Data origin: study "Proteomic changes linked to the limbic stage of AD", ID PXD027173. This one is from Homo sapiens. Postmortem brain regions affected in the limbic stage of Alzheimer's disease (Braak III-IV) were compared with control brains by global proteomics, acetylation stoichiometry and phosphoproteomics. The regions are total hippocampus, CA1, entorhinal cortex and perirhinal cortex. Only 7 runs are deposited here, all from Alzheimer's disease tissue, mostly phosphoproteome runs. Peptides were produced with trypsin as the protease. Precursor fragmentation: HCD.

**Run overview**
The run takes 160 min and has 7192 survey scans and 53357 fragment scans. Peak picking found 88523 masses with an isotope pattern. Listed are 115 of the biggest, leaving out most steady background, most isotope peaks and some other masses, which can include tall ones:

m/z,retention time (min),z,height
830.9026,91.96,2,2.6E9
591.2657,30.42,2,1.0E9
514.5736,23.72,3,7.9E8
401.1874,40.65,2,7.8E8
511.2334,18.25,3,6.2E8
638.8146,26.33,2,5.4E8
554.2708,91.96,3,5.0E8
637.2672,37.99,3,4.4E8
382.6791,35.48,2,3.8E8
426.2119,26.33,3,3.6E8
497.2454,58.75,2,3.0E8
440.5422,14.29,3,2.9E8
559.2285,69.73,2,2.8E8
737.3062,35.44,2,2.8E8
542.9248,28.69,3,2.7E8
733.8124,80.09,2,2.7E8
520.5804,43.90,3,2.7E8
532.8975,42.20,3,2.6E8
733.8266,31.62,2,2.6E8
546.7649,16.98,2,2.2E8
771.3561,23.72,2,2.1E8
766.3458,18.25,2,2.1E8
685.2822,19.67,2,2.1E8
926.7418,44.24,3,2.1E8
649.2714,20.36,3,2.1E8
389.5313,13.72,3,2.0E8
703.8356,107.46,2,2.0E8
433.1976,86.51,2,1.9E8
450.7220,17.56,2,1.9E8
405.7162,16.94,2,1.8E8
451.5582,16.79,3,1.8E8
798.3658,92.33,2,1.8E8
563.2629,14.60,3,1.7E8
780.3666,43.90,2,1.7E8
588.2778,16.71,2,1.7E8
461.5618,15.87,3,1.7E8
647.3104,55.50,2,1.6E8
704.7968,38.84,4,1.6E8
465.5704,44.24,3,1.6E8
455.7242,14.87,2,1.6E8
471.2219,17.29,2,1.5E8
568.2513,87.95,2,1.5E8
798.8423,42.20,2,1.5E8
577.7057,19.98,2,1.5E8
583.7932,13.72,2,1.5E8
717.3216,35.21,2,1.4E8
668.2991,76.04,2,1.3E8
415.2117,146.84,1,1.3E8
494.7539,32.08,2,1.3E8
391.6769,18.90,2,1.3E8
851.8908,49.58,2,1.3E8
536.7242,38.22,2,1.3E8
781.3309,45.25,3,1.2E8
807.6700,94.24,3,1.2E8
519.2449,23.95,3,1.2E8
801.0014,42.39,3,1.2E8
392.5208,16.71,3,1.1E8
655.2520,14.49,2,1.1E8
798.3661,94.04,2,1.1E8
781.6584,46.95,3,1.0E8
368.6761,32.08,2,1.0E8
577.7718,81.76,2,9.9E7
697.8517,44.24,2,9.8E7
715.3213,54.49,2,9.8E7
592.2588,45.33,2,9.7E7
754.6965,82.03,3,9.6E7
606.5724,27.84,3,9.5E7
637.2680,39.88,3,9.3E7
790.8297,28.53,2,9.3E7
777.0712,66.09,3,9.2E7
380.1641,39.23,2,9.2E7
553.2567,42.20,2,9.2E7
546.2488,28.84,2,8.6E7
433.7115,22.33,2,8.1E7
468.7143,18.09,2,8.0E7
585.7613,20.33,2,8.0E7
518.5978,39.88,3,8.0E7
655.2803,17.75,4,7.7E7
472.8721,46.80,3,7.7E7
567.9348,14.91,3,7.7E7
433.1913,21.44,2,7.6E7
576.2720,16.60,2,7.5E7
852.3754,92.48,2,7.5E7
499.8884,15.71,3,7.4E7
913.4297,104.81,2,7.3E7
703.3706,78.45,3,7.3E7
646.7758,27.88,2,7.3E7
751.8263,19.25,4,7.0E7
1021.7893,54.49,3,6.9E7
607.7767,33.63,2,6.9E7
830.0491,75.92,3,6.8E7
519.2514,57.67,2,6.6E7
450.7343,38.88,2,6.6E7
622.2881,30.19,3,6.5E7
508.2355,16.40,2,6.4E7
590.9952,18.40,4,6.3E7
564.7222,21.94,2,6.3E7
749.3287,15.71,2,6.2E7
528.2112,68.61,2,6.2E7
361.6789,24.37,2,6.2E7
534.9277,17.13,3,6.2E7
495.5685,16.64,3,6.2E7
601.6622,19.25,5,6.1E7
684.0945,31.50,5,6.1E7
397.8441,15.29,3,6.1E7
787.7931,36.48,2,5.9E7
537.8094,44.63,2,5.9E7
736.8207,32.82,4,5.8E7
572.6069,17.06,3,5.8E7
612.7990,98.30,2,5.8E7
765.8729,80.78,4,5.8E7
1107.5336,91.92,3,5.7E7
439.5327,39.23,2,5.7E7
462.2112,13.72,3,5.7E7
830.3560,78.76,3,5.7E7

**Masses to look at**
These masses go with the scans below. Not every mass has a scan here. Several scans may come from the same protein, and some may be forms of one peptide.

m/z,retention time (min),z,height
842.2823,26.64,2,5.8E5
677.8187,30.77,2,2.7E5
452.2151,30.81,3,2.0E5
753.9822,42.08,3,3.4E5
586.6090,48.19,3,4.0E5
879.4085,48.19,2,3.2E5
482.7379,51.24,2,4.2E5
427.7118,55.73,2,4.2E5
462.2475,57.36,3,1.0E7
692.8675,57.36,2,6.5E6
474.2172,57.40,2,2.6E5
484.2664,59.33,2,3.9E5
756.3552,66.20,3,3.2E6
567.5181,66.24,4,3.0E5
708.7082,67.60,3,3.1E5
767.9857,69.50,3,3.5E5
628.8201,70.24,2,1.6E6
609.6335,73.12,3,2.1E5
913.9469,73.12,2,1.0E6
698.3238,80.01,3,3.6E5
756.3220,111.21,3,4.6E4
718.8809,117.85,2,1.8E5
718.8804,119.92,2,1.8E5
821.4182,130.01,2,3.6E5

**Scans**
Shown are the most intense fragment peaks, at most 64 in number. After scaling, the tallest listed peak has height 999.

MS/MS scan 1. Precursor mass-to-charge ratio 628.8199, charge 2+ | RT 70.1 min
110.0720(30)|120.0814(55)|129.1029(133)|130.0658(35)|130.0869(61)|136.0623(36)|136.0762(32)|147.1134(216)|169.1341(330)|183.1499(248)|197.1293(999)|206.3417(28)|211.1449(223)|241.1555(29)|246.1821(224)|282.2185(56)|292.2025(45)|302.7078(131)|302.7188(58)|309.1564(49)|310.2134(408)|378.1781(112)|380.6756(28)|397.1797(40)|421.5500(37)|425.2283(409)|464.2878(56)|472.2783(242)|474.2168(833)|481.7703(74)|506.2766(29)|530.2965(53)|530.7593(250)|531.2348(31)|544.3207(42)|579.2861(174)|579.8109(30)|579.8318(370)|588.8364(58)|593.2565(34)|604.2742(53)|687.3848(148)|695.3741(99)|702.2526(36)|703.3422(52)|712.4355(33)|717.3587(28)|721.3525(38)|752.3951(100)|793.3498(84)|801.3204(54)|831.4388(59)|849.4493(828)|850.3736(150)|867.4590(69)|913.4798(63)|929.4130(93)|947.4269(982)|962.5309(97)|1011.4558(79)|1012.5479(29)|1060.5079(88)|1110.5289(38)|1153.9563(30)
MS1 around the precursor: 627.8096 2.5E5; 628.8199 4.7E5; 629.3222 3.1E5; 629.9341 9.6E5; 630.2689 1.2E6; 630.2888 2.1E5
Fragment matches:
- y1 +K, 147.11
- y2 +V, 246.18
- y4 +PE, 472.28
- y7 +PGS[Phospho], 793.35
- y7 2+, 397.18
- y8 +G, 850.37
- y9 +P, 947.43
- y9 2+, 474.22
- y10 +L, 1060.51
- y10 2+, 530.76
- y11 2+ +P, 579.29
- b2 +VP, 197.13
- b3 +L, 310.21
- b5 +PG, 464.29
- b10, 1011.46
- b11 +V, 1110.53
- y1-H2O, 129.10
- y1-NH3, 130.09
- y7-H3PO4, 695.37
- y8-H3PO4, 752.40
- y9-H3PO4, 849.45
- y9-H2O, 929.41
- y9-H3PO4 2+, 425.23
- y10-H3PO4, 962.53
- y10-H3PO4 2+, 481.77
- y11-H3PO4 2+, 530.30
- b3-H2O, 292.20
- b8-H3PO4, 687.38
- b10-H3PO4, 913.48
- b11-H3PO4, 1012.55
- a2, 169.13
- a3, 282.22
- prec-H3PO4 2+, 579.83
- int(PL-CO), 183.15
- int(PL), 211.14
- int(PGPG), 309.16
Call: VPLPGPGS[Phospho]PEVK (firm, 99%)

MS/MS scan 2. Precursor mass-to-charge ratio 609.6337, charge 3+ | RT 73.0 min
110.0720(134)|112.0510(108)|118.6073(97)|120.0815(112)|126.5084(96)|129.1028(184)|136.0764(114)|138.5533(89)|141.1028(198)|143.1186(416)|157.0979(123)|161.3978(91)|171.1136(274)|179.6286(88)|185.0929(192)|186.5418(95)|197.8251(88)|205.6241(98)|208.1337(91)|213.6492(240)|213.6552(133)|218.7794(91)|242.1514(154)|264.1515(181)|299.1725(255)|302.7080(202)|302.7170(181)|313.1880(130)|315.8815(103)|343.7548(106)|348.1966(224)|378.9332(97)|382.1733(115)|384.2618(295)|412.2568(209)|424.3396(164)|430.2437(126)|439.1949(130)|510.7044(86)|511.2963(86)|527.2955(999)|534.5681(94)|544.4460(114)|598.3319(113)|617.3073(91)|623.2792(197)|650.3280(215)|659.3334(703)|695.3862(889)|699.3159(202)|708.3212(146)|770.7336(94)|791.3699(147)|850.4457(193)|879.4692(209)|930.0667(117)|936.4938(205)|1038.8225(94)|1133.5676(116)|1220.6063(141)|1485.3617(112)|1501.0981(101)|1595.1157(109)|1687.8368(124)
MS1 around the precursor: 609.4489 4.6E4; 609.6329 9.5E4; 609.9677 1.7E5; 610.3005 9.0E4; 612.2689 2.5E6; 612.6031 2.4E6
Fragment matches:
- y4, 430.24
- y5 +P, 527.30
- y5 2+, 264.15
- y6 +A, 598.33
- y7 +P, 695.39
- y7 2+, 348.20
- y9 +PS, 879.47
- y10 +G, 936.49
- y15 2+, 708.32
- b2 +AV, 171.11
- b3 +A, 242.15
- b4 +G, 299.17
- b5 +L, 412.26
- y13-H3PO4, 1133.57
- y14-H3PO4, 1220.61
- y15-H3PO4 2+, 659.33
- y15-H2O 2+, 699.32
- b11-H3PO4, 850.45
- a2, 143.12
- a5, 384.26
- int(PS-CO), 157.10
- int(PS), 185.09
Call: AVAGLPSGS[Phospho]AGPSPAPSPAR (fair, 80%) / AVAGLPS[Phospho]GSAGPSPAPSPAR (speculative, 20%)

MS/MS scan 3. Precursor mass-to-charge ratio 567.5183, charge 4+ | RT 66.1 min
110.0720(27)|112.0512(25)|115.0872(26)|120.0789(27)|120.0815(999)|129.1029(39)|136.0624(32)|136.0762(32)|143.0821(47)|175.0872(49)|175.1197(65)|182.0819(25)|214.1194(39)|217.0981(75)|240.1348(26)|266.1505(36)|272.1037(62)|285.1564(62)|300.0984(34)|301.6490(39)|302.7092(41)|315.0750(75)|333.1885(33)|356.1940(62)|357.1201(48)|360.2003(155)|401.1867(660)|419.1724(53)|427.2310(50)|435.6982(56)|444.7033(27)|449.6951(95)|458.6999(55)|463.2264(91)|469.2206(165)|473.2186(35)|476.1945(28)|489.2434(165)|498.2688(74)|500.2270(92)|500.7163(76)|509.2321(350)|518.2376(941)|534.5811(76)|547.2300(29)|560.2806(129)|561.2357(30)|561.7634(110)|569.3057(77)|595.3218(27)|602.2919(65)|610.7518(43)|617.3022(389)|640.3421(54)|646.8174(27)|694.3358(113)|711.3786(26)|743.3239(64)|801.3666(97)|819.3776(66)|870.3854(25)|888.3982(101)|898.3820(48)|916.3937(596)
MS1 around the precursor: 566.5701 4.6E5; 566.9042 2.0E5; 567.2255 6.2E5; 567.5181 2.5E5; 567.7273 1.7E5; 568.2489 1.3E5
Fragment matches:
- y1 +R, 175.12
- y3 +SA, 333.19
- y6 +PGD, 602.29
- y6 2+, 301.65
- y12 2+, 610.75
- y15 2+ +PPA, 743.32
- b2 +AA, 143.08
- b3 +A, 214.12
- b4 +A, 285.16
- b5 +A, 356.19
- b6 +A, 427.23
- b7 +A, 498.27
- b8 +A, 569.31
- b9 +A, 640.34
- b10 +A, 711.38
- y12-H3PO4 2+, 561.76
- y15-H3PO4 2+, 694.34
- a2, 115.09
Call: AAAAAAAAAAAPPAPPEGAS[Phospho]PGDSAR (good, 90%)

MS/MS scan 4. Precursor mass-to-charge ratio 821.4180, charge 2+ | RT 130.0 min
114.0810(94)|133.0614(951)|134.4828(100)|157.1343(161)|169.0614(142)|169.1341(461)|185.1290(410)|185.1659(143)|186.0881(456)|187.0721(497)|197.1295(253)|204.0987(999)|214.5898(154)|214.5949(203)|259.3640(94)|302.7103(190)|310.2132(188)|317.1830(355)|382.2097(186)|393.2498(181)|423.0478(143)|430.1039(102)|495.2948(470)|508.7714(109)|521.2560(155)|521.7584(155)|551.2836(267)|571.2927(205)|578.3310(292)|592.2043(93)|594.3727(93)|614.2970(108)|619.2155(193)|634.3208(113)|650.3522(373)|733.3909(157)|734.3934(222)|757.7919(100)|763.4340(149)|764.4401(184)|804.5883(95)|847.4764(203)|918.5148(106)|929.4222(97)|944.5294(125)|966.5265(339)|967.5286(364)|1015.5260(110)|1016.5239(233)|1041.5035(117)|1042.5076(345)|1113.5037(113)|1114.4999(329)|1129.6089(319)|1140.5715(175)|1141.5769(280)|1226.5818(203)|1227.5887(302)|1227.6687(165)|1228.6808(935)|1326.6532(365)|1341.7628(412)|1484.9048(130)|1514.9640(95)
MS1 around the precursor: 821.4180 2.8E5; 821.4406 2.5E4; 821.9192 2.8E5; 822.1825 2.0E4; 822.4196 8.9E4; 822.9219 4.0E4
Fragment matches: no assignments
Call: no reliable match

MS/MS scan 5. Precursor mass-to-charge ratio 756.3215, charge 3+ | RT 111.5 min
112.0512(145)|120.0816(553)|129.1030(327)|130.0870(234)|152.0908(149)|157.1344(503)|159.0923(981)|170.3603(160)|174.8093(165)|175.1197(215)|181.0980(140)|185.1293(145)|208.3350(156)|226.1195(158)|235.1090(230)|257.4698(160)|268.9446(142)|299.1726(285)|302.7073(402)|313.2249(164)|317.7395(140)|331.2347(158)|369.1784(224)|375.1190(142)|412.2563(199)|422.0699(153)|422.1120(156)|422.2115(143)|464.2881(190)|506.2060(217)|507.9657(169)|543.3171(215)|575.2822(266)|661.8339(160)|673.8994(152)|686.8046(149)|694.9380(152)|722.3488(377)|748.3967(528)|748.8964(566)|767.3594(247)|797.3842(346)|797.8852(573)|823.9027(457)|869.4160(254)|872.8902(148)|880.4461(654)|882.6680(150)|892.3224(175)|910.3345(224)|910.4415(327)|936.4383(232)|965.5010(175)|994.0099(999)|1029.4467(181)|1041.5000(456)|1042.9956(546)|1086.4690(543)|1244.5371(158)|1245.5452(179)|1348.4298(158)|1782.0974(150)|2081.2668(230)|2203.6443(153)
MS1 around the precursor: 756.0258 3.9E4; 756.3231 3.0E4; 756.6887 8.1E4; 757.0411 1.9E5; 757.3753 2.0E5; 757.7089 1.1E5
Fragment matches:
- y1 +R, 175.12
- y5, 575.28
- y6 +F, 722.35
- y7 +F, 869.42
- y8 +C[Carbamidomethyl], 1029.45
- y9 +G, 1086.47
- y11 +SA, 1244.54
- b9, 910.33
- b9-H2O, 892.32
- Imm-F, 120.08
- y11 isotope, 1245.55
Call: S[Phospho]HSGSSSSLLSAGC[Carbamidomethyl]FFGDEVR (tentative, 50%) / SHSGS[Phospho]SSSLLSAGC[Carbamidomethyl]FFGDEVR (speculative, 10%) / SHS[Phospho]GSSSSLLSAGC[Carbamidomethyl]FFGDEVR (speculative, 10%) / SHSGSSS[Phospho]SLLSAGC[Carbamidomethyl]FFGDEVR (speculative, 10%) / none of these (speculative, 20%)

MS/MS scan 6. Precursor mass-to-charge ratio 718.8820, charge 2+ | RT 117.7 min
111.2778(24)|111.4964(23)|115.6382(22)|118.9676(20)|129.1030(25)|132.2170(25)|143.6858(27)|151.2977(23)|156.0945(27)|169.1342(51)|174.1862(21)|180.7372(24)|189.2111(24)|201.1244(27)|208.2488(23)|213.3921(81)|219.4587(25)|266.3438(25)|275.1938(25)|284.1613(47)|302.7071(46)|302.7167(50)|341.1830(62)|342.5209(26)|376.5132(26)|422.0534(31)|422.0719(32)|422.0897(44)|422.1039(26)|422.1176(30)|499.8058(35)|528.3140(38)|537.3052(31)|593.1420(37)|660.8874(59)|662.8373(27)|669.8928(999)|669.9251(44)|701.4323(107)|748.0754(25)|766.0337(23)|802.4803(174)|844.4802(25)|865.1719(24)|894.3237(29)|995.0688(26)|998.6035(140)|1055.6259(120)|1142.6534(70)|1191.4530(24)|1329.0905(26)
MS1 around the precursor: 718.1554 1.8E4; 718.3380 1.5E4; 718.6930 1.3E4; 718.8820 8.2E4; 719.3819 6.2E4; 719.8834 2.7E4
Fragment matches:
- y7, 701.43
- y8 +T, 802.48
- y10 +PV, 998.60
- y10 2+, 499.81
- y11 +G, 1055.63
- y11 2+, 528.31
- y12 +S, 1142.65
- b3-H3PO4, 284.16
- b4-H3PO4, 341.18
- b6-H3PO4, 537.31
- prec-H3PO4 2+, 669.89
- int(LS), 201.12
Call: T[Phospho]LSGPVTGLLATAR (good, 90%)

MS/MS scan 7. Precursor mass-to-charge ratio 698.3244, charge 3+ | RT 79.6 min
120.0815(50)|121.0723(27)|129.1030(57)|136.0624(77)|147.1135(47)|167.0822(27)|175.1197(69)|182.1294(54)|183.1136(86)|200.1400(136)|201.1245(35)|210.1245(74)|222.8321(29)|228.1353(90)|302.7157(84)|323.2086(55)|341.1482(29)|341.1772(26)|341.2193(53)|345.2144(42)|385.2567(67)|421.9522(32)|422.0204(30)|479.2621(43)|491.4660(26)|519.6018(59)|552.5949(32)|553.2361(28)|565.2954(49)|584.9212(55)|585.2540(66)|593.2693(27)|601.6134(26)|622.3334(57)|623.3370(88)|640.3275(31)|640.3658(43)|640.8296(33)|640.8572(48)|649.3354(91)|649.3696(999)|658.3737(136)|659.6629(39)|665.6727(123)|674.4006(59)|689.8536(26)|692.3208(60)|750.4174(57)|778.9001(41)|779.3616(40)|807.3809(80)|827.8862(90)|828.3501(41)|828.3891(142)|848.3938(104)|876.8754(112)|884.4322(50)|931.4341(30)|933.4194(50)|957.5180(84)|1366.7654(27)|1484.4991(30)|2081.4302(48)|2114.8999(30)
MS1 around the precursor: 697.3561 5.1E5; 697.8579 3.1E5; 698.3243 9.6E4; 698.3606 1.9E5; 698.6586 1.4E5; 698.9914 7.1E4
Fragment matches:
- y1 +K, 147.11
- y3 +PT, 345.21
- y7, 848.39
- y14 2+, 828.35
- y15 2+ +P, 876.88
- y15 3+, 584.92
- y16 2+ +L, 933.42
- b2 +QV, 228.14
- b3 +L, 341.22
- y1-H2O, 129.10
- y7-H3PO4, 750.42
- y8-H3PO4, 931.43
- y14-H3PO4 2+, 779.36
- y15-H3PO4 2+, 827.89
- y16-H3PO4 2+, 884.43
- b2-H2O, 210.12
- b3-H2O, 323.21
- a2, 200.14
- prec-H2O 3+, 692.32
- Imm-F, 120.08
- y15 3+ isotope, 585.25
- y15-H3PO4 2+ isotope, 828.39
Call: QVLPPGTSHFT[Phospho]PPQT[Phospho]PTK (fair, 80%) / QVLPPGTS[Phospho]HFTPPQT[Phospho]PTK (speculative, 5%) / none of these (speculative, 15%)

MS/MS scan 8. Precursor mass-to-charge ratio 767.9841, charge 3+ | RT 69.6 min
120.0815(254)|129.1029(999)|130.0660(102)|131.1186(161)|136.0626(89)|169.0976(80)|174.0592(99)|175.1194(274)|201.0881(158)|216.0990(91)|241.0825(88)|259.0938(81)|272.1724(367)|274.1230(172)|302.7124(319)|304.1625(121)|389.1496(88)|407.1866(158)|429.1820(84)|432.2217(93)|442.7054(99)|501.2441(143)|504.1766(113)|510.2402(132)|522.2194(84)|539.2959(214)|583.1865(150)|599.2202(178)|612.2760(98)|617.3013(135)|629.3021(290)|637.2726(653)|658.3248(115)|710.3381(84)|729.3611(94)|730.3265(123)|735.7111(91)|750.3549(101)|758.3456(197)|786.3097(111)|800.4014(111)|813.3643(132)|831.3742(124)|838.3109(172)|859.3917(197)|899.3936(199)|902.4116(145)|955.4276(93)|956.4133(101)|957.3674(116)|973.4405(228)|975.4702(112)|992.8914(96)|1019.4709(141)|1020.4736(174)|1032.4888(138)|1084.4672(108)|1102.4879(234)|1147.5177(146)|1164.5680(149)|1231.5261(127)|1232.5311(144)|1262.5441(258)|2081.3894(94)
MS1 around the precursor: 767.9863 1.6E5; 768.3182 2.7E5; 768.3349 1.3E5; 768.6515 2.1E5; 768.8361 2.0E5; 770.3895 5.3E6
Fragment matches:
- y1 +R, 175.12
- y2 +E, 304.16
- y3 +Q, 432.22
- y4 +S[Phospho], 599.22
- y7 +TEQ, 957.37
- b1 +[Acetyl]-M, 174.06
- b6, 730.33
- b7 +T, 831.37
- b8 +A, 902.41
- b9 +A, 973.44
- b10 +E, 1102.49
- b11 +E, 1231.53
- y4-H3PO4, 501.24
- y5-H3PO4, 629.30
- y6-H3PO4, 758.35
- y6-H2O, 838.31
- y7-H3PO4, 859.39
- b7-H2O, 813.36
- b7-H2O 2+, 407.19
- b8-H2O 2+, 442.71
- b9-H2O, 955.43
- b9-NH3, 956.41
- b10-H2O, 1084.47
- int(PAME), 429.18
- b11 isotope, 1232.53
Call: [Acetyl]-MKPAMETAAEENTEQS[Phospho]QER (firm, 99%)

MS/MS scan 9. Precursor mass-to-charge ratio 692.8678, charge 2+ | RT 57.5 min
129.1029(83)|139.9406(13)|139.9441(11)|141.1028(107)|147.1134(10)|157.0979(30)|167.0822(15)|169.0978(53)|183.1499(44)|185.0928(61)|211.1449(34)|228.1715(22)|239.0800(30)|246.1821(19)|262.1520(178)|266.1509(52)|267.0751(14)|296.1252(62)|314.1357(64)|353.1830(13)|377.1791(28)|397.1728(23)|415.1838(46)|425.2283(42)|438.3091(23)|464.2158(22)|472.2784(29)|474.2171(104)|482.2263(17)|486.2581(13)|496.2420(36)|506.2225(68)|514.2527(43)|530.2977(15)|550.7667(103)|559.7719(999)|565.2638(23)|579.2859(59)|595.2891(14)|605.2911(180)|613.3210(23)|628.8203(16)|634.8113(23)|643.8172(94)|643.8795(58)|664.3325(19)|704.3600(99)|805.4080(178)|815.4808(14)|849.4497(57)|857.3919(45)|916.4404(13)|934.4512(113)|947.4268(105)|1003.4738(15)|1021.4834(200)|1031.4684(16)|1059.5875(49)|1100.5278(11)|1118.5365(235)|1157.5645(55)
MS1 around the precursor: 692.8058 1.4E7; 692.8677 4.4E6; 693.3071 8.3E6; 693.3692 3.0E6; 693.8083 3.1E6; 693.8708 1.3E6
Relative to scan 1, this peptide measures about 128.10 Da heavier. Shared peaks include scan 1's y1, y2, y4, y9, y9 2+ and y11 2+. Shifted by that mass: that scan's b3 to 438.31 (b4 here).
Fragment matches:
- y1 +K, 147.11
- y2 +V, 246.18
- y4 +PE, 472.28
- y9, 947.43
- y9 2+, 474.22
- y11 +PL, 1157.56
- y11 2+, 579.29
- y12 2+ +V, 628.82
- b2 +KV, 228.17
- b4 +PL, 438.31
- y1-H2O, 129.10
- y9-H3PO4, 849.45
- y9-H3PO4 2+, 425.23
- y11-H3PO4, 1059.59
- y11-H3PO4 2+, 530.30
- b2-NH3, 211.14
- b9-H3PO4, 815.48
- prec-H3PO4 2+, 643.88
Call: KVPLPGPGS[Phospho]PEVK (firm, 99%)

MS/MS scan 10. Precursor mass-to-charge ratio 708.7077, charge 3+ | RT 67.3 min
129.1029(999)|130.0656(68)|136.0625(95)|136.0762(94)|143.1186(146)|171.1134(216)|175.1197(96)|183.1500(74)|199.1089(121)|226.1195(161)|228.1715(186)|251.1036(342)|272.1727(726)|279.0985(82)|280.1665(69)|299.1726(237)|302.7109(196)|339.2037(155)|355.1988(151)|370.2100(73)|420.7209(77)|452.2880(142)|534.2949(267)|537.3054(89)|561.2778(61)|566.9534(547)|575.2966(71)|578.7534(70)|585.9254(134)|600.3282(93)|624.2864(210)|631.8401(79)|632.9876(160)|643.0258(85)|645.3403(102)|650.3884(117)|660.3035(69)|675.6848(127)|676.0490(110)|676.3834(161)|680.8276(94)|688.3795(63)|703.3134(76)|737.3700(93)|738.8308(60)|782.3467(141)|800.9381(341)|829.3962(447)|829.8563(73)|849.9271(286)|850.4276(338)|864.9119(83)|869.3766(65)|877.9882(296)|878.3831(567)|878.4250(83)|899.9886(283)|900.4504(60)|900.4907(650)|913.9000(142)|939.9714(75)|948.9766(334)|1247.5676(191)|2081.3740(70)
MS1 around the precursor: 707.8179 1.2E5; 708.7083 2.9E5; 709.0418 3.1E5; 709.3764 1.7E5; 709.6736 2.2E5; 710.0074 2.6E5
Fragment matches:
- y1 +R, 175.12
- y2 +P, 272.17
- y10, 1247.57
- y10 2+, 624.29
- y11 2+ +L, 680.83
- y12 2+ +L, 737.37
- y14 2+ +PQ, 849.93
- y15 2+ +T, 900.45
- y16 2+ +P, 948.98
- y16 3+, 632.99
- y17 3+ +K, 675.68
- b2 +VK, 228.17
- y10-H3PO4 2+, 575.30
- y11-H3PO4 2+, 631.84
- y12-H3PO4 2+, 688.38
- y14-H3PO4 2+, 800.94
- y16-H3PO4 2+, 899.99
- y16-H2O 2+, 939.97
- b16-H3PO4 2+, 877.99
- prec-H3PO4 3+, 676.05
- int(PQL), 339.20
- int(PQLL), 452.29
- int(PTPQL), 537.31
- int(PTPQLL), 650.39
- prec-H3PO4 3+ isotope, 676.38
- y14 2+ isotope, 850.43
Call: VKPTPQLLPPTERPMS[Phospho]PR (good, 90%)

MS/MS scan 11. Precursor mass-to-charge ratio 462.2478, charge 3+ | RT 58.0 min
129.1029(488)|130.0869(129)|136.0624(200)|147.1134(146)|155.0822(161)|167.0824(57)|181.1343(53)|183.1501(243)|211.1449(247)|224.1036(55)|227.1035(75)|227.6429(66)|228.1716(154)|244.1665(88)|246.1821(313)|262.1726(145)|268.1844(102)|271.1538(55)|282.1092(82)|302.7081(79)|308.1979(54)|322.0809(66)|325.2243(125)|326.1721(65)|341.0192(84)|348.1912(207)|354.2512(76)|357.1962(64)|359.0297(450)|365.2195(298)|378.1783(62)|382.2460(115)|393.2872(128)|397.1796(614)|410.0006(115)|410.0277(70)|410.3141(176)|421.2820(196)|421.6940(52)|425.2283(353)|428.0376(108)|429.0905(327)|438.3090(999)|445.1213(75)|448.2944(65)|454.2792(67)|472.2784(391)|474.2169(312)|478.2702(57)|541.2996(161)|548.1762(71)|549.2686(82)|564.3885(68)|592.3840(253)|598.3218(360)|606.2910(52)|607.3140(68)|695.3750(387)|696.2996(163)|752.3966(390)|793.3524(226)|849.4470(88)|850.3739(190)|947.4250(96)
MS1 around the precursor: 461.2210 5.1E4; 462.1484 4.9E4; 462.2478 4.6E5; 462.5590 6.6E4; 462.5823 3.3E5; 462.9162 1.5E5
The same neutral mass as scan 9, in a different charge state. Recurring here: scan 9's b2, b4, y1, y2, y4, y9 and y9 2+.
Fragment matches:
- y1 +K, 147.11
- y2 +V, 246.18
- y4 +PE, 472.28
- y6 +GS[Phospho], 696.30
- y7 +P, 793.35
- y7 2+, 397.18
- y8 +G, 850.37
- y9 +P, 947.43
- y9 2+, 474.22
- b2 +KV, 228.17
- b3 +P, 325.22
- b4 +L, 438.31
- b5 2+ +P, 268.18
- b6 +G, 592.38
- y1-H2O, 129.10
- y1-NH3, 130.09
- y5-H3PO4, 541.30
- y5-H3PO4 2+, 271.15
- y6-H3PO4, 598.32
- y7-H3PO4, 695.38
- y7-H3PO4 2+, 348.19
- y8-H3PO4, 752.40
- y9-H3PO4, 849.45
- y9-H3PO4 2+, 425.23
- b2-NH3, 211.14
- b3-NH3, 308.20
- b4-NH3, 421.28
- b8-NH3 2+, 365.22
- a4, 410.31
- a6, 564.39
- int(PG), 155.08
- int(PE), 227.10
- int(PGS[Phospho]), 322.08
- int(PEV), 326.17
- int(PGS[Phospho]PE), 548.18
Call: KVPLPGPGS[Phospho]PEVK (firm, 99%)

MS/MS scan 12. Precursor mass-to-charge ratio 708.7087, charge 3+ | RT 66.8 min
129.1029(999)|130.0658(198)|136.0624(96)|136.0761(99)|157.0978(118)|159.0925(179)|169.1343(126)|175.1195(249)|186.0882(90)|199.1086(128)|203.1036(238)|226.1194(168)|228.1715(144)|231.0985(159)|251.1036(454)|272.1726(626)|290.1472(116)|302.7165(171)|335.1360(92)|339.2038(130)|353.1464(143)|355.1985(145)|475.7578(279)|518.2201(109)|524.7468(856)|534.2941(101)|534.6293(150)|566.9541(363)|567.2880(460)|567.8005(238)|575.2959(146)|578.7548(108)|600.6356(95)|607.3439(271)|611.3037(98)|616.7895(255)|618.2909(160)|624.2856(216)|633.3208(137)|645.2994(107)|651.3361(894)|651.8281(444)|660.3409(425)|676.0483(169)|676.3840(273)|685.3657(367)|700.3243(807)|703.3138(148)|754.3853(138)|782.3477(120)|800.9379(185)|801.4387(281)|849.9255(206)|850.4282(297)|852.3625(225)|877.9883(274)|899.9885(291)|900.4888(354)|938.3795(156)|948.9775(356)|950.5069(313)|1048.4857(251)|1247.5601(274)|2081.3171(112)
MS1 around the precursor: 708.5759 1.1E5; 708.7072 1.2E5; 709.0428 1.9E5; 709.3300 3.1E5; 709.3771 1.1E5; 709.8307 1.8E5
The same precursor as scan 10. Recurring here: that scan's b2, y1, y2, y10, y10 2+, y14 2+ and y16 2+.
Fragment matches:
- y1 +R, 175.12
- y2 +P, 272.17
- y10, 1247.56
- y10 2+, 624.29
- y14 2+, 849.93
- y15 3+ +T, 600.64
- y16 2+ +P, 948.98
- b2 +VK, 228.17
- y10-H3PO4 2+, 575.30
- y14-H3PO4 2+, 800.94
- y16-H3PO4 2+, 899.99
- b16-H3PO4 2+, 877.99
- prec-H3PO4 3+, 676.05
- prec-H3PO4 3+ isotope, 676.38
- y14-H3PO4 2+ isotope, 801.44
- y14 2+ isotope, 850.43
- y16-H3PO4 2+ isotope, 900.49
Call: VKPTPQLLPPTERPMS[Phospho]PR (good, 85%) / none of these (speculative, 15%)

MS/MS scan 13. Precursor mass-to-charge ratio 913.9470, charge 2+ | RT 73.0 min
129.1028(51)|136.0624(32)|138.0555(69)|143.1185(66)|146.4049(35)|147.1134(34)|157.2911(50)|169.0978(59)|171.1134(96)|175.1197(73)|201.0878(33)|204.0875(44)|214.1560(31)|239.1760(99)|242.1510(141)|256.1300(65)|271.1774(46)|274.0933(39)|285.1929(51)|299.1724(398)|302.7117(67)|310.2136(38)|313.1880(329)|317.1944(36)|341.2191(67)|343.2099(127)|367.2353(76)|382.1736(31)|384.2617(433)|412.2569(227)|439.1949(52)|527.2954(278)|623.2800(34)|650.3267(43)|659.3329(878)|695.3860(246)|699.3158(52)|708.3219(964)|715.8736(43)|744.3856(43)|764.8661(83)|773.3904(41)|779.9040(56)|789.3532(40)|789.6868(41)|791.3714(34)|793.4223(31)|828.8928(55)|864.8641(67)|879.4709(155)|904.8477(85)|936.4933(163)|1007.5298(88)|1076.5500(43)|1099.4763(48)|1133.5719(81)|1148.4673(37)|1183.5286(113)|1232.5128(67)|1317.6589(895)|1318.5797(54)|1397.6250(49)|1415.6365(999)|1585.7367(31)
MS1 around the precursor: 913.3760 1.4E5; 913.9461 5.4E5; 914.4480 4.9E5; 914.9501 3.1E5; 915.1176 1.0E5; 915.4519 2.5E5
Fragment matches:
- y1 +R, 175.12
- y3 +PA, 343.21
- y5 +PS, 527.30
- y7 +PA, 695.39
- y9 +PS, 879.47
- y10 +G, 936.49
- y11 +A, 1007.53
- y14 +SGS[Phospho], 1318.58
- y15 +P, 1415.64
- y15 2+, 708.32
- y16 2+ +L, 764.87
- y17 +G, 1585.74
- y18 2+ +A, 828.89
- b2 +AV, 171.11
- b3 +A, 242.15
- b4 +G, 299.17
- b5 +L, 412.26
- y12-H3PO4, 1076.55
- y13-H3PO4, 1133.57
- y15-H3PO4, 1317.66
- y15-H3PO4 2+, 659.33
- y15-H2O 2+, 699.32
- y16-H3PO4 2+, 715.87
- y17-H3PO4 2+, 744.39
- y18-H3PO4 2+, 779.90
- b10-H3PO4, 793.42
- a2, 143.12
- a3, 214.16
- a4, 271.18
- a5, 384.26
- int(PA), 169.10
- int(SPA), 256.13
- int(VAGL), 341.22
Call: AVAGLPSGS[Phospho]AGPSPAPSPAR (good, 95%)

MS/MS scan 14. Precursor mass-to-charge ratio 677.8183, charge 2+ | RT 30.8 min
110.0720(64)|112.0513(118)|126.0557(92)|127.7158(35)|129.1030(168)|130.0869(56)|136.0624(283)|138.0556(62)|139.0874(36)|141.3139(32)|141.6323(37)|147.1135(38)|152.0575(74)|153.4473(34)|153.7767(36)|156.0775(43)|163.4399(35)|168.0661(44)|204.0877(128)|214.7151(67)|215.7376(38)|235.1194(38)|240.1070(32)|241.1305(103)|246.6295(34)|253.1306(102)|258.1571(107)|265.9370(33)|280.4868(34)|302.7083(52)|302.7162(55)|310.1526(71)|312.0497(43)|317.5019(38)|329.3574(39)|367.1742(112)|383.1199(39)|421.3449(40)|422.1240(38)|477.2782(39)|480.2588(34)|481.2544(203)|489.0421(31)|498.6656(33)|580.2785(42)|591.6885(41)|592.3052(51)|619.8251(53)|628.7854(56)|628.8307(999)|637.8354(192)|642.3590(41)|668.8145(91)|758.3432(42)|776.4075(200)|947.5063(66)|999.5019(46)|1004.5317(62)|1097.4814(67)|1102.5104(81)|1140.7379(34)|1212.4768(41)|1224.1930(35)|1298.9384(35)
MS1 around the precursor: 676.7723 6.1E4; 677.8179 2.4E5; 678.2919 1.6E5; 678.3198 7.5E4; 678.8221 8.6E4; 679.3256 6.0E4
Fragment matches:
- y1 +H, 156.08
- y2 +P, 253.13
- y3 +G, 310.15
- y4 +G, 367.17
- y5 +L, 480.26
- y8 +PQA, 776.41
- y11 +PGS[Phospho], 1097.48
- b2 +TR, 258.16
- b11, 1102.51
- y2-H2O, 235.12
- y11-H3PO4, 999.50
- b2-NH3, 241.13
- b5-H3PO4, 481.25
- b10-H3PO4, 947.51
- b11-H3PO4, 1004.53
- prec-H3PO4 2+, 628.83
- prec-H2O 2+, 668.81
- Imm-H, 110.07
Call: TRPGS[Phospho]PQALGGPH (firm, 99%)

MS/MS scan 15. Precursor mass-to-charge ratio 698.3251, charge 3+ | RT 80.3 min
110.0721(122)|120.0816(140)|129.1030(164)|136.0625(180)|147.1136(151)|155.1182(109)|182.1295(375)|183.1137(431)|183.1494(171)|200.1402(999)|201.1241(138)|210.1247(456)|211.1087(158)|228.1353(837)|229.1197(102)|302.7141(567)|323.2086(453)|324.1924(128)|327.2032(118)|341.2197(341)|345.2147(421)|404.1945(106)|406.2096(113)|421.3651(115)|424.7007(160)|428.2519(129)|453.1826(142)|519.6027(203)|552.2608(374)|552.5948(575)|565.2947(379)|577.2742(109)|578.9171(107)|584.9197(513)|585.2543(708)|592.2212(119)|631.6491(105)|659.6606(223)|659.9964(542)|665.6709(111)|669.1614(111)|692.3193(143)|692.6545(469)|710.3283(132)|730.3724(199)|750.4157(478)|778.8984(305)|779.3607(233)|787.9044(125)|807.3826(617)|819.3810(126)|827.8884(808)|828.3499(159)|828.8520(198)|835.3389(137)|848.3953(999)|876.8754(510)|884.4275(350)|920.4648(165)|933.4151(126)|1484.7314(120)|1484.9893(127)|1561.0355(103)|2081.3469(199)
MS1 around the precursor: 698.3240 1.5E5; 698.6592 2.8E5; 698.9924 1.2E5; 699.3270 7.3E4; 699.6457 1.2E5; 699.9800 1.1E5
Fragment matches:
- y1 +K, 147.11
- y3 +PT, 345.21
- y7, 848.40
- y7 2+, 424.70
- y14 2+, 828.35
- y15 2+ +P, 876.88
- y15 3+, 584.92
- y16 2+ +L, 933.42
- b2 +QV, 228.14
- b3 +L, 341.22
- y1-H2O, 129.10
- y3-H2O, 327.20
- y4-H3PO4, 428.25
- y7-H3PO4, 750.42
- y14-H3PO4 2+, 779.36
- y15-H3PO4 2+, 827.89
- y16-H3PO4 2+, 884.43
- b2-H2O, 210.12
- b2-NH3, 211.11
- b3-H2O, 323.21
- b3-NH3, 324.19
- a2, 200.14
- prec-H3PO4 3+, 665.67
- prec-H2O 3+, 692.32
- prec-NH3 3+, 692.65
- int(PPGTSH), 577.27
- Imm-H, 110.07
- Imm-F, 120.08
- y15 3+ isotope, 585.25
- y14 2+ isotope, 828.85
Call: QVLPPGTSHFT[Phospho]PPQT[Phospho]PTK (tentative, 60%) / QVLPPGTS[Phospho]HFTPPQT[Phospho]PTK (speculative, 20%) / QVLPPGT[Phospho]SHFTPPQT[Phospho]PTK (speculative, 10%)

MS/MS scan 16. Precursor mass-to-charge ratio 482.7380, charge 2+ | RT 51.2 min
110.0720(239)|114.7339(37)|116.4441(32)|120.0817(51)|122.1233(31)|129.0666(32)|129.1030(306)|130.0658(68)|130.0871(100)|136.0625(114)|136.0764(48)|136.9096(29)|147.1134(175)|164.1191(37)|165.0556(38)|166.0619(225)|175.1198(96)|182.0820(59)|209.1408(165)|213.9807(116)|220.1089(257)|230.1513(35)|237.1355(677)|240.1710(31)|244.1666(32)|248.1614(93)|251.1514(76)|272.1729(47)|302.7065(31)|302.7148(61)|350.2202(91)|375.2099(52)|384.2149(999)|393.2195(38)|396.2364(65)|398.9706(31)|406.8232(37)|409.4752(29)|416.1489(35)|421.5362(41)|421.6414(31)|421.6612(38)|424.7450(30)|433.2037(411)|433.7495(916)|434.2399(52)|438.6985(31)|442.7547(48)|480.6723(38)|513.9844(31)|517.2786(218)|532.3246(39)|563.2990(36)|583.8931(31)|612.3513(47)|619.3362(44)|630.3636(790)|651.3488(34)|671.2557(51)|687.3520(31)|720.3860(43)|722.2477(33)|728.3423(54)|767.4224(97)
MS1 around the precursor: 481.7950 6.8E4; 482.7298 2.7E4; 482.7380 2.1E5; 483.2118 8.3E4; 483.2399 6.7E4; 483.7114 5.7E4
Fragment matches:
- y1 +K, 147.11
- y2 +T, 248.16
- y3 +W, 434.24
- y5 +LT[Phospho], 728.34
- y6 2+ +H, 433.20
- b2 +VH, 237.14
- b3 +L, 350.22
- y1-H2O, 129.10
- y1-NH3, 130.09
- y2-H2O, 230.15
- y4-H3PO4, 517.28
- y5-H3PO4, 630.36
- y6-H3PO4, 767.42
- y6-H3PO4 2+, 384.21
- b5-H3PO4, 619.34
- b6-H3PO4, 720.39
- a2, 209.14
- prec-H3PO4 2+, 433.75
- int(HL), 251.15
- Imm-H, 110.07
Call: VHLT[Phospho]WTK (firm, 99%)

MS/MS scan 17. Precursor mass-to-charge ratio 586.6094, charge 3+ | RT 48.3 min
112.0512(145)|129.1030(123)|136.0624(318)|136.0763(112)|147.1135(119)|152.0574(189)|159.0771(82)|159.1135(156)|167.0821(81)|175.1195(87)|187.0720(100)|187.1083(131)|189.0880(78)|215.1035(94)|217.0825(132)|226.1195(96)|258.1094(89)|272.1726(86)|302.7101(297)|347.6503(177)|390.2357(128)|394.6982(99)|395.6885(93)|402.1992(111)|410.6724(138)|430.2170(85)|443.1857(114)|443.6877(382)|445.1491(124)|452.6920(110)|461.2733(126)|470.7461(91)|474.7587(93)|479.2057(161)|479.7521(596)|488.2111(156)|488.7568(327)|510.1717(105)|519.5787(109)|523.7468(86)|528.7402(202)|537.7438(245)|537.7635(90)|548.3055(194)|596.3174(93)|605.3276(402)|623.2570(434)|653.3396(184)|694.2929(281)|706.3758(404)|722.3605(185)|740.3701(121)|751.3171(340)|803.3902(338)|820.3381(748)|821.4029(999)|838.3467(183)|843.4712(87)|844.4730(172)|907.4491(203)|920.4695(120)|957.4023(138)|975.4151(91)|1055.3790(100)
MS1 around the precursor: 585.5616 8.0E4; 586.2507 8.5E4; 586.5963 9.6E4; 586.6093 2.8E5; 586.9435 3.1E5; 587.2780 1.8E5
Fragment matches:
- y1 +K, 147.11
- y4 +GSV, 390.24
- y5 +A, 461.27
- y6 +S, 548.31
- y7 +G, 605.33
- y8 +T, 706.38
- y9 +D, 821.40
- y10 +V, 920.47
- b4, 510.17
- b5 +L, 623.26
- b6 +A, 694.29
- b6 2+, 347.65
- b7 +G, 751.32
- b8 +S, 838.35
- y1-H2O, 129.10
- y4-NH3 2+, 187.11
- y9-H2O, 803.39
- y9-H2O 2+, 402.20
- b6-H3PO4, 596.32
- b7-H3PO4, 653.34
- b8-H3PO4, 740.37
- b8-H2O, 820.34
- b8-H2O 2+, 410.67
- int(TG), 159.08
- int(DT-CO), 189.09
- int(VD), 215.10
- int(DT), 217.08
Call: RAS[Phospho]DLAGSVDTGSAGSVK (firm, 99%)

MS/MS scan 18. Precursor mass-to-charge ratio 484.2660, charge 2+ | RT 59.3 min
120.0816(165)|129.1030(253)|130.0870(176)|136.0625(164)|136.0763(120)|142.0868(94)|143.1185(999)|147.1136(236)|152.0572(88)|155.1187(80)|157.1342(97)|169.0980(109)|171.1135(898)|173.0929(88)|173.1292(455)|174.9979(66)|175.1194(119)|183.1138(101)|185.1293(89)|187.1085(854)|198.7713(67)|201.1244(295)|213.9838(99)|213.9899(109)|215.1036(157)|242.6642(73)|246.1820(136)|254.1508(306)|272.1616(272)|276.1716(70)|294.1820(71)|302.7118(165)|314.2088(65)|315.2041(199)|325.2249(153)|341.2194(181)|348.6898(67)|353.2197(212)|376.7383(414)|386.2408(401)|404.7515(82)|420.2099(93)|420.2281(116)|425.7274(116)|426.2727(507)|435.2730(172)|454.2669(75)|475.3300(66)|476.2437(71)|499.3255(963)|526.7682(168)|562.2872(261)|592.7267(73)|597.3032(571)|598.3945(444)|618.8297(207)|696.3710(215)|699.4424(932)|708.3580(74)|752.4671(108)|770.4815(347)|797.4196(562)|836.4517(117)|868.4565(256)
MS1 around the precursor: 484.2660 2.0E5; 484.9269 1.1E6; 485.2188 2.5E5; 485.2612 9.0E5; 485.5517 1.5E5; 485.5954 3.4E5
Fragment matches:
- y1 +K, 147.11
- y2 +V, 246.18
- y5 +LAS[Phospho], 597.30
- y6 +V, 696.37
- y6 2+, 348.69
- y7 +T, 797.42
- y8 +A, 868.46
- b2 +VA, 171.11
- b3 +T, 272.16
- y1-H2O, 129.10
- y1-NH3, 130.09
- y3-H3PO4, 315.20
- y4-H3PO4, 386.24
- y5-H3PO4, 499.33
- y6-H3PO4, 598.39
- y7-H3PO4, 699.44
- y8-H3PO4, 770.48
- y8-H2O 2+, 425.73
- b3-H2O, 254.15
- b4-H2O, 353.22
- a2, 143.12
- int(LA-CO), 157.13
- int(AT), 173.09
- int(TV-CO), 173.13
- int(TV-H2O), 183.11
- int(LA), 185.13
- int(TV), 201.12
- int(TVL), 314.21
Call: VATVLAS[Phospho]VK (firm, 99%)

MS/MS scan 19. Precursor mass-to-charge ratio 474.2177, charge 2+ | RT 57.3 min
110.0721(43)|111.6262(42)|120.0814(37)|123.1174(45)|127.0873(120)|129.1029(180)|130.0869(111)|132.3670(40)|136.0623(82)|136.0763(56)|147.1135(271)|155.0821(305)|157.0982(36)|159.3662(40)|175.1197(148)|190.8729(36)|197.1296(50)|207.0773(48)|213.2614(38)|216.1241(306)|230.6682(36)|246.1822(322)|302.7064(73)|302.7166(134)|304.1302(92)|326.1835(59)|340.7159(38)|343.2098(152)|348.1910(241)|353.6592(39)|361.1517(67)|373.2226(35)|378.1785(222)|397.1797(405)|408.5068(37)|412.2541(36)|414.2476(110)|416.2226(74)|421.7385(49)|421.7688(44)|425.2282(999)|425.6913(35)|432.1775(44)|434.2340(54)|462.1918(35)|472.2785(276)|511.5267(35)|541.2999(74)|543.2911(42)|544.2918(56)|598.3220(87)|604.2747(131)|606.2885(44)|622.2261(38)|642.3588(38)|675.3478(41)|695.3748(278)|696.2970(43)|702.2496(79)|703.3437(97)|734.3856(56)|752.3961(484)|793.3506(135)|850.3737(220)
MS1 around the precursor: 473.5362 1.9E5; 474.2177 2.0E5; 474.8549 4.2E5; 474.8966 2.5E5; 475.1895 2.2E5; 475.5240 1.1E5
Relative to scan 1, the neutral mass is about 309.20 Da lighter. Recurring here: scan 1's y1, y2, y4, y7, y7 2+ and y8. Shifted by that mass: scan 1's b5 to 155.08 (b2 here), b10 to 702.25 (b7 here).
Fragment matches:
- y1 +K, 147.11
- y2 +V, 246.18
- y4 +PE, 472.28
- y6 +GS[Phospho], 696.30
- y7 +P, 793.35
- y7 2+, 397.18
- y8 +G, 850.37
- y8 2+, 425.69
- b2 +PG, 155.08
- b7, 702.25
- y1-H2O, 129.10
- y1-NH3, 130.09
- y5-H3PO4, 541.30
- y6-H3PO4, 598.32
- y7-H3PO4, 695.37
- y7-H3PO4 2+, 348.19
- y8-H3PO4, 752.40
- b5-H3PO4, 378.18
- b7-H3PO4, 604.27
- b8-H3PO4, 703.34
- a2, 127.09
- prec-H3PO4 2+, 425.23
Call: PGPGS[Phospho]PEVK (firm, 99%)

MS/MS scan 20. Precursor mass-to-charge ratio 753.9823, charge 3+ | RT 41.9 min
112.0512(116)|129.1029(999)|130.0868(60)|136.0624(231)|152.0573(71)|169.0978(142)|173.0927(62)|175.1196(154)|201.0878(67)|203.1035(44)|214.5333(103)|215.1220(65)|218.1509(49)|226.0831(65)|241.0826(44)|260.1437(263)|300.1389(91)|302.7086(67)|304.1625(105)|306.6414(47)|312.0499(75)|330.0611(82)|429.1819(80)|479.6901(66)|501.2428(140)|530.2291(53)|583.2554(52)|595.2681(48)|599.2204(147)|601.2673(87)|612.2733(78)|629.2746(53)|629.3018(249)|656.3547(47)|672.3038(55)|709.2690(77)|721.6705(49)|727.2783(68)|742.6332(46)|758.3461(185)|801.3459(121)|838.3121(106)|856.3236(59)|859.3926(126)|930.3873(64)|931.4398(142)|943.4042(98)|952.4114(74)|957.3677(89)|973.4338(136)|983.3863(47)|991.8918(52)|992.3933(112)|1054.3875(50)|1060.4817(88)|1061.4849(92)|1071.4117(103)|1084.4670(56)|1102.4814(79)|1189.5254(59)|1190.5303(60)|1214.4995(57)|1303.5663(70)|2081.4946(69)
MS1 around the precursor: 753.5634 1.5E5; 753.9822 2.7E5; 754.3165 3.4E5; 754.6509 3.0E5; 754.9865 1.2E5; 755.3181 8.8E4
Against scan 8, the neutral mass is about 42.01 Da lighter. The peaks in common include scan 8's y1, y2, y4 and y7. Shifted by that mass: scan 8's b9 to 931.44, b10 to 1060.48, b11 to 1189.53.
Fragment matches:
- y1 +R, 175.12
- y2 +E, 304.16
- y4 +S[Phospho]Q, 599.22
- y5 +Q, 727.28
- y6 +E, 856.32
- y7 +T, 957.37
- y8 +N, 1071.41
- b2 +MK, 260.14
- b9, 931.44
- b10 +E, 1060.48
- b11 +E, 1189.53
- b11 2+, 595.27
- b12 +N, 1303.57
- y4-H3PO4, 501.24
- y5-H3PO4, 629.30
- y5-H2O, 709.27
- y6-H3PO4, 758.35
- y6-H2O, 838.31
- y7-H3PO4, 859.39
- y8-H3PO4, 973.43
- y8-NH3, 1054.39
- y9-H3PO4, 1102.48
- y17-H2O 2+, 991.89
- y17-NH3 2+, 992.39
- int(PA), 169.10
- int(TA), 173.09
- int(AE), 201.09
- int(PAM), 300.14
- int(PAME), 429.18
- int(PAMET), 530.23
- int(PAMETA), 601.27
- b10 isotope, 1061.48
- b11 isotope, 1190.53
Call: MKPAMETAAEENTEQS[Phospho]QER (firm, 98%)

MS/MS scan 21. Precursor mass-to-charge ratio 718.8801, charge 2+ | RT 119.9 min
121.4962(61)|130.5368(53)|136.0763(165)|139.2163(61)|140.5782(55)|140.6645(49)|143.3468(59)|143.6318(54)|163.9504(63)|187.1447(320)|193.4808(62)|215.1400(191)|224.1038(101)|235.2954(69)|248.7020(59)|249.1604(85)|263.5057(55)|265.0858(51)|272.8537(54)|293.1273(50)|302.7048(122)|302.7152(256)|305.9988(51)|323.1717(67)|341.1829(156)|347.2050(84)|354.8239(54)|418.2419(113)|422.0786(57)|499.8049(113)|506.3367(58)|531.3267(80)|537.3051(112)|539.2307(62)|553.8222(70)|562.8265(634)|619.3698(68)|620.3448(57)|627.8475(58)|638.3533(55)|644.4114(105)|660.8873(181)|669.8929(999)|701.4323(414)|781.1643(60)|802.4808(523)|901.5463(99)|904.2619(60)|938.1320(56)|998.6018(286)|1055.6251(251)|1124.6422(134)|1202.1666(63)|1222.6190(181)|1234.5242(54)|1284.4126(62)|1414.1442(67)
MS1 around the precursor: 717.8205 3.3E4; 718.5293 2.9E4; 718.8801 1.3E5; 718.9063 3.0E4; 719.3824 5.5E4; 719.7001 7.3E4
Same precursor as scan 6, but 2 min later. A modification may sit on another residue here, which would move the fragments between the two sites. Recurring here: that scan's y7, y8, y10, y10 2+ and y11.
Fragment matches:
- y3 +TAR, 347.21
- y4 +A, 418.24
- y5 +L, 531.33
- y6 +L, 644.41
- y7 +G, 701.43
- y8 +T, 802.48
- y9 +V, 901.55
- y10 +P, 998.60
- y10 2+, 499.80
- y11 +G, 1055.63
- y12 +S[Phospho], 1222.62
- b2 +TL, 215.14
- y12-H3PO4, 1124.64
- y12-H3PO4 2+, 562.83
- y13-H3PO4 2+, 619.37
- b4-H3PO4, 341.18
- b6-H3PO4, 537.31
- b7-H3PO4, 638.35
- a2, 187.14
- prec-H3PO4 2+, 669.89
Call: TLS[Phospho]GPVTGLLATAR (firm, 99%)

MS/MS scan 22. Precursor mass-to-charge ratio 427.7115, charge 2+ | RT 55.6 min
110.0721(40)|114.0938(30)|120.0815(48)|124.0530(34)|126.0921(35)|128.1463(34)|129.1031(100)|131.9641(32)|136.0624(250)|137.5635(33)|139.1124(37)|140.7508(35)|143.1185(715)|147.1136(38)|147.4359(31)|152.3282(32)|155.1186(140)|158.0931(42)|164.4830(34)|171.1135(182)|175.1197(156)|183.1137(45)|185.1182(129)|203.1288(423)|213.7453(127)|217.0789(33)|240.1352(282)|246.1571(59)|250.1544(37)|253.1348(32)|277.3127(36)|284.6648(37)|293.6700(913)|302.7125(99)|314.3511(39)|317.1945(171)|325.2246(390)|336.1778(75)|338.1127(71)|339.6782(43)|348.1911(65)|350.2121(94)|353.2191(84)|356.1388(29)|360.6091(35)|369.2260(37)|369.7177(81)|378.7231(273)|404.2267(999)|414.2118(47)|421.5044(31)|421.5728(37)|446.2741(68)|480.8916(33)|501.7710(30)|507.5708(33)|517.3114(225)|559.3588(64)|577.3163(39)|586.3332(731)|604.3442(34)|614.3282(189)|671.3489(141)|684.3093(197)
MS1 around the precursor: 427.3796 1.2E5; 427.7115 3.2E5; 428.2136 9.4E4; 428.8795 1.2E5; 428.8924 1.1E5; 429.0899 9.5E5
Fragment matches:
- y1 +R, 175.12
- y2 +A, 246.16
- y3 +A, 317.19
- y4 +S, 404.23
- y5 +L, 517.31
- y6 +S[Phospho], 684.31
- b2 +GL, 171.11
- b3 +S[Phospho], 338.11
- y1-NH3, 158.09
- y5-H2O 2+, 250.15
- y6-H3PO4, 586.33
- y6-H3PO4 2+, 293.67
- y7-H3PO4 2+, 350.21
- b3-H3PO4, 240.14
- b4-H3PO4, 353.22
- a2, 143.12
- prec-H3PO4 2+, 378.72
Call: GLS[Phospho]LSAAR (firm, 99%)

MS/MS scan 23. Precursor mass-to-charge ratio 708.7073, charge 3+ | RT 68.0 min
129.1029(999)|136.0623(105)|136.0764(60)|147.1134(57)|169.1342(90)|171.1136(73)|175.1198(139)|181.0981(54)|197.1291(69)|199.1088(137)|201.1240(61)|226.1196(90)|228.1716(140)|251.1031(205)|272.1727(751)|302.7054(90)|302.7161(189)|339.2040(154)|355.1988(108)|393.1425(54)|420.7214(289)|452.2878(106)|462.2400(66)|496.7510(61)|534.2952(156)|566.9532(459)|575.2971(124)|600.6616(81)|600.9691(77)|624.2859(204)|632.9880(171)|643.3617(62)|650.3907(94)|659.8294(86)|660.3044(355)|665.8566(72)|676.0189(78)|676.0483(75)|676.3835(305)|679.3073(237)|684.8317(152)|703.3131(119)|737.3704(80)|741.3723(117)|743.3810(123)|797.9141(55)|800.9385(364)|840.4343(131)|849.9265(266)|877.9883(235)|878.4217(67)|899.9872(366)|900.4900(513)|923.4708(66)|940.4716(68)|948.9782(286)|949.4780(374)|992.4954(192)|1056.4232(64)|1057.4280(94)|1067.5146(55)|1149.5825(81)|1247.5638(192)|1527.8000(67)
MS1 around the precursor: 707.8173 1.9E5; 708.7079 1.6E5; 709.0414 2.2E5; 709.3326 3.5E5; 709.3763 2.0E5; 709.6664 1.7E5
The same precursor as scan 10. The peaks in common include that scan's y1, y2, y10, y10 2+, y12 2+, y14 2+, y16 2+ and y16 3+.
Fragment matches:
- y1 +R, 175.12
- y2 +P, 272.17
- y10, 1247.56
- y10 2+, 624.29
- y12 2+ +LL, 737.37
- y14 2+ +PQ, 849.93
- y16 2+ +PT, 948.98
- y16 3+, 632.99
- b2 +VK, 228.17
- y10-H3PO4, 1149.58
- y10-H3PO4 2+, 575.30
- y14-H3PO4 2+, 800.94
- y16-H3PO4 2+, 899.99
- y16-NH3 2+, 940.47
- b16-H3PO4 2+, 877.99
- prec-H3PO4 3+, 676.05
- int(PQL), 339.20
- int(PQLL), 452.29
- int(PTPQLL), 650.39
- y16-H3PO4 2+ isotope, 900.49
- y16 2+ isotope, 949.48
Call: VKPTPQLLPPTERPMS[Phospho]PR (good, 85%) / none of these (speculative, 15%)

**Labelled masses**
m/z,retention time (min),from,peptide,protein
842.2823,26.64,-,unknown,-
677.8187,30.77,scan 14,TRPGS[Phospho]PQALGGPH,CASKIN1
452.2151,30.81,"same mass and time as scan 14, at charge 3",TRPGS[Phospho]PQALGGPH,CASKIN1
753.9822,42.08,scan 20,MKPAMETAAEENTEQS[Phospho]QER,GPM6B (or a close relative)
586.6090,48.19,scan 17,RAS[Phospho]DLAGSVDTGSAGSVK,CASKIN1
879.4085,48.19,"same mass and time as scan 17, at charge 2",RAS[Phospho]DLAGSVDTGSAGSVK,CASKIN1
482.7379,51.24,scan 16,VHLT[Phospho]WTK,SLC12A5
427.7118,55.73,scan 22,GLS[Phospho]LSAAR,SLC12A5 (or a close relative)
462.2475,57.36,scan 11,KVPLPGPGS[Phospho]PEVK,CASKIN1
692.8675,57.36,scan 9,KVPLPGPGS[Phospho]PEVK,CASKIN1
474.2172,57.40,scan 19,PGPGS[Phospho]PEVK,CASKIN1
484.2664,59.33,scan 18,VATVLAS[Phospho]VK,CASKIN1
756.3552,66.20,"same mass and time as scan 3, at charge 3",AAAAAAAAAAAPPAPPEGAS[Phospho]PGDSAR,CASKIN1
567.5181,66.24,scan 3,AAAAAAAAAAAPPAPPEGAS[Phospho]PGDSAR,CASKIN1
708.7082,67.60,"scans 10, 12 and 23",VKPTPQLLPPTERPMS[Phospho]PR,CASKIN1
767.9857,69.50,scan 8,[Acetyl]-MKPAMETAAEENTEQS[Phospho]QER,GPM6B (or a close relative)
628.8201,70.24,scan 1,VPLPGPGS[Phospho]PEVK,CASKIN1
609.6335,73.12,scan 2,AVAGLPSGS[Phospho]AGPSPAPSPAR (site uncertain),CASKIN1
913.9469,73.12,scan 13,AVAGLPSGS[Phospho]AGPSPAPSPAR,CASKIN1
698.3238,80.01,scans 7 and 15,QVLPPGTSHFT[Phospho]PPQT[Phospho]PTK (site uncertain),CASKIN1
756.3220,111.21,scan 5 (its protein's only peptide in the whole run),S[Phospho]HSGSSSSLLSAGC[Carbamidomethyl]FFGDEVR (only a guess),"TECPR1, if the peptide is right (rests on one peptide)"
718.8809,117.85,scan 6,T[Phospho]LSGPVTGLLATAR,CASKIN1
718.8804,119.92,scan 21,TLS[Phospho]GPVTGLLATAR,CASKIN1
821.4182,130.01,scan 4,unknown,-

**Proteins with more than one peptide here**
- Scans 1, 2, 3, 6, 7, 9, 10, 11, 12, 13, 14, 15, 17, 18, 19, 21 and 23: 11 peptides of Caskin-1 (CASKIN1, Q8WXD9). These scans cover residues 765-795, 804-821, 985-1002, 1040-1048, 1065-1078, 1249-1261, 1286-1305 and 1345-1370 of its 1431 residues.
- Scans 16 and 22: 2 peptides of Solute carrier family 12 member 5 (SLC12A5, Q9H2X9). These scans cover residues 670-677 and 1027-1033 of its 1139 residues. 1 of the peptides could also come from a close relative.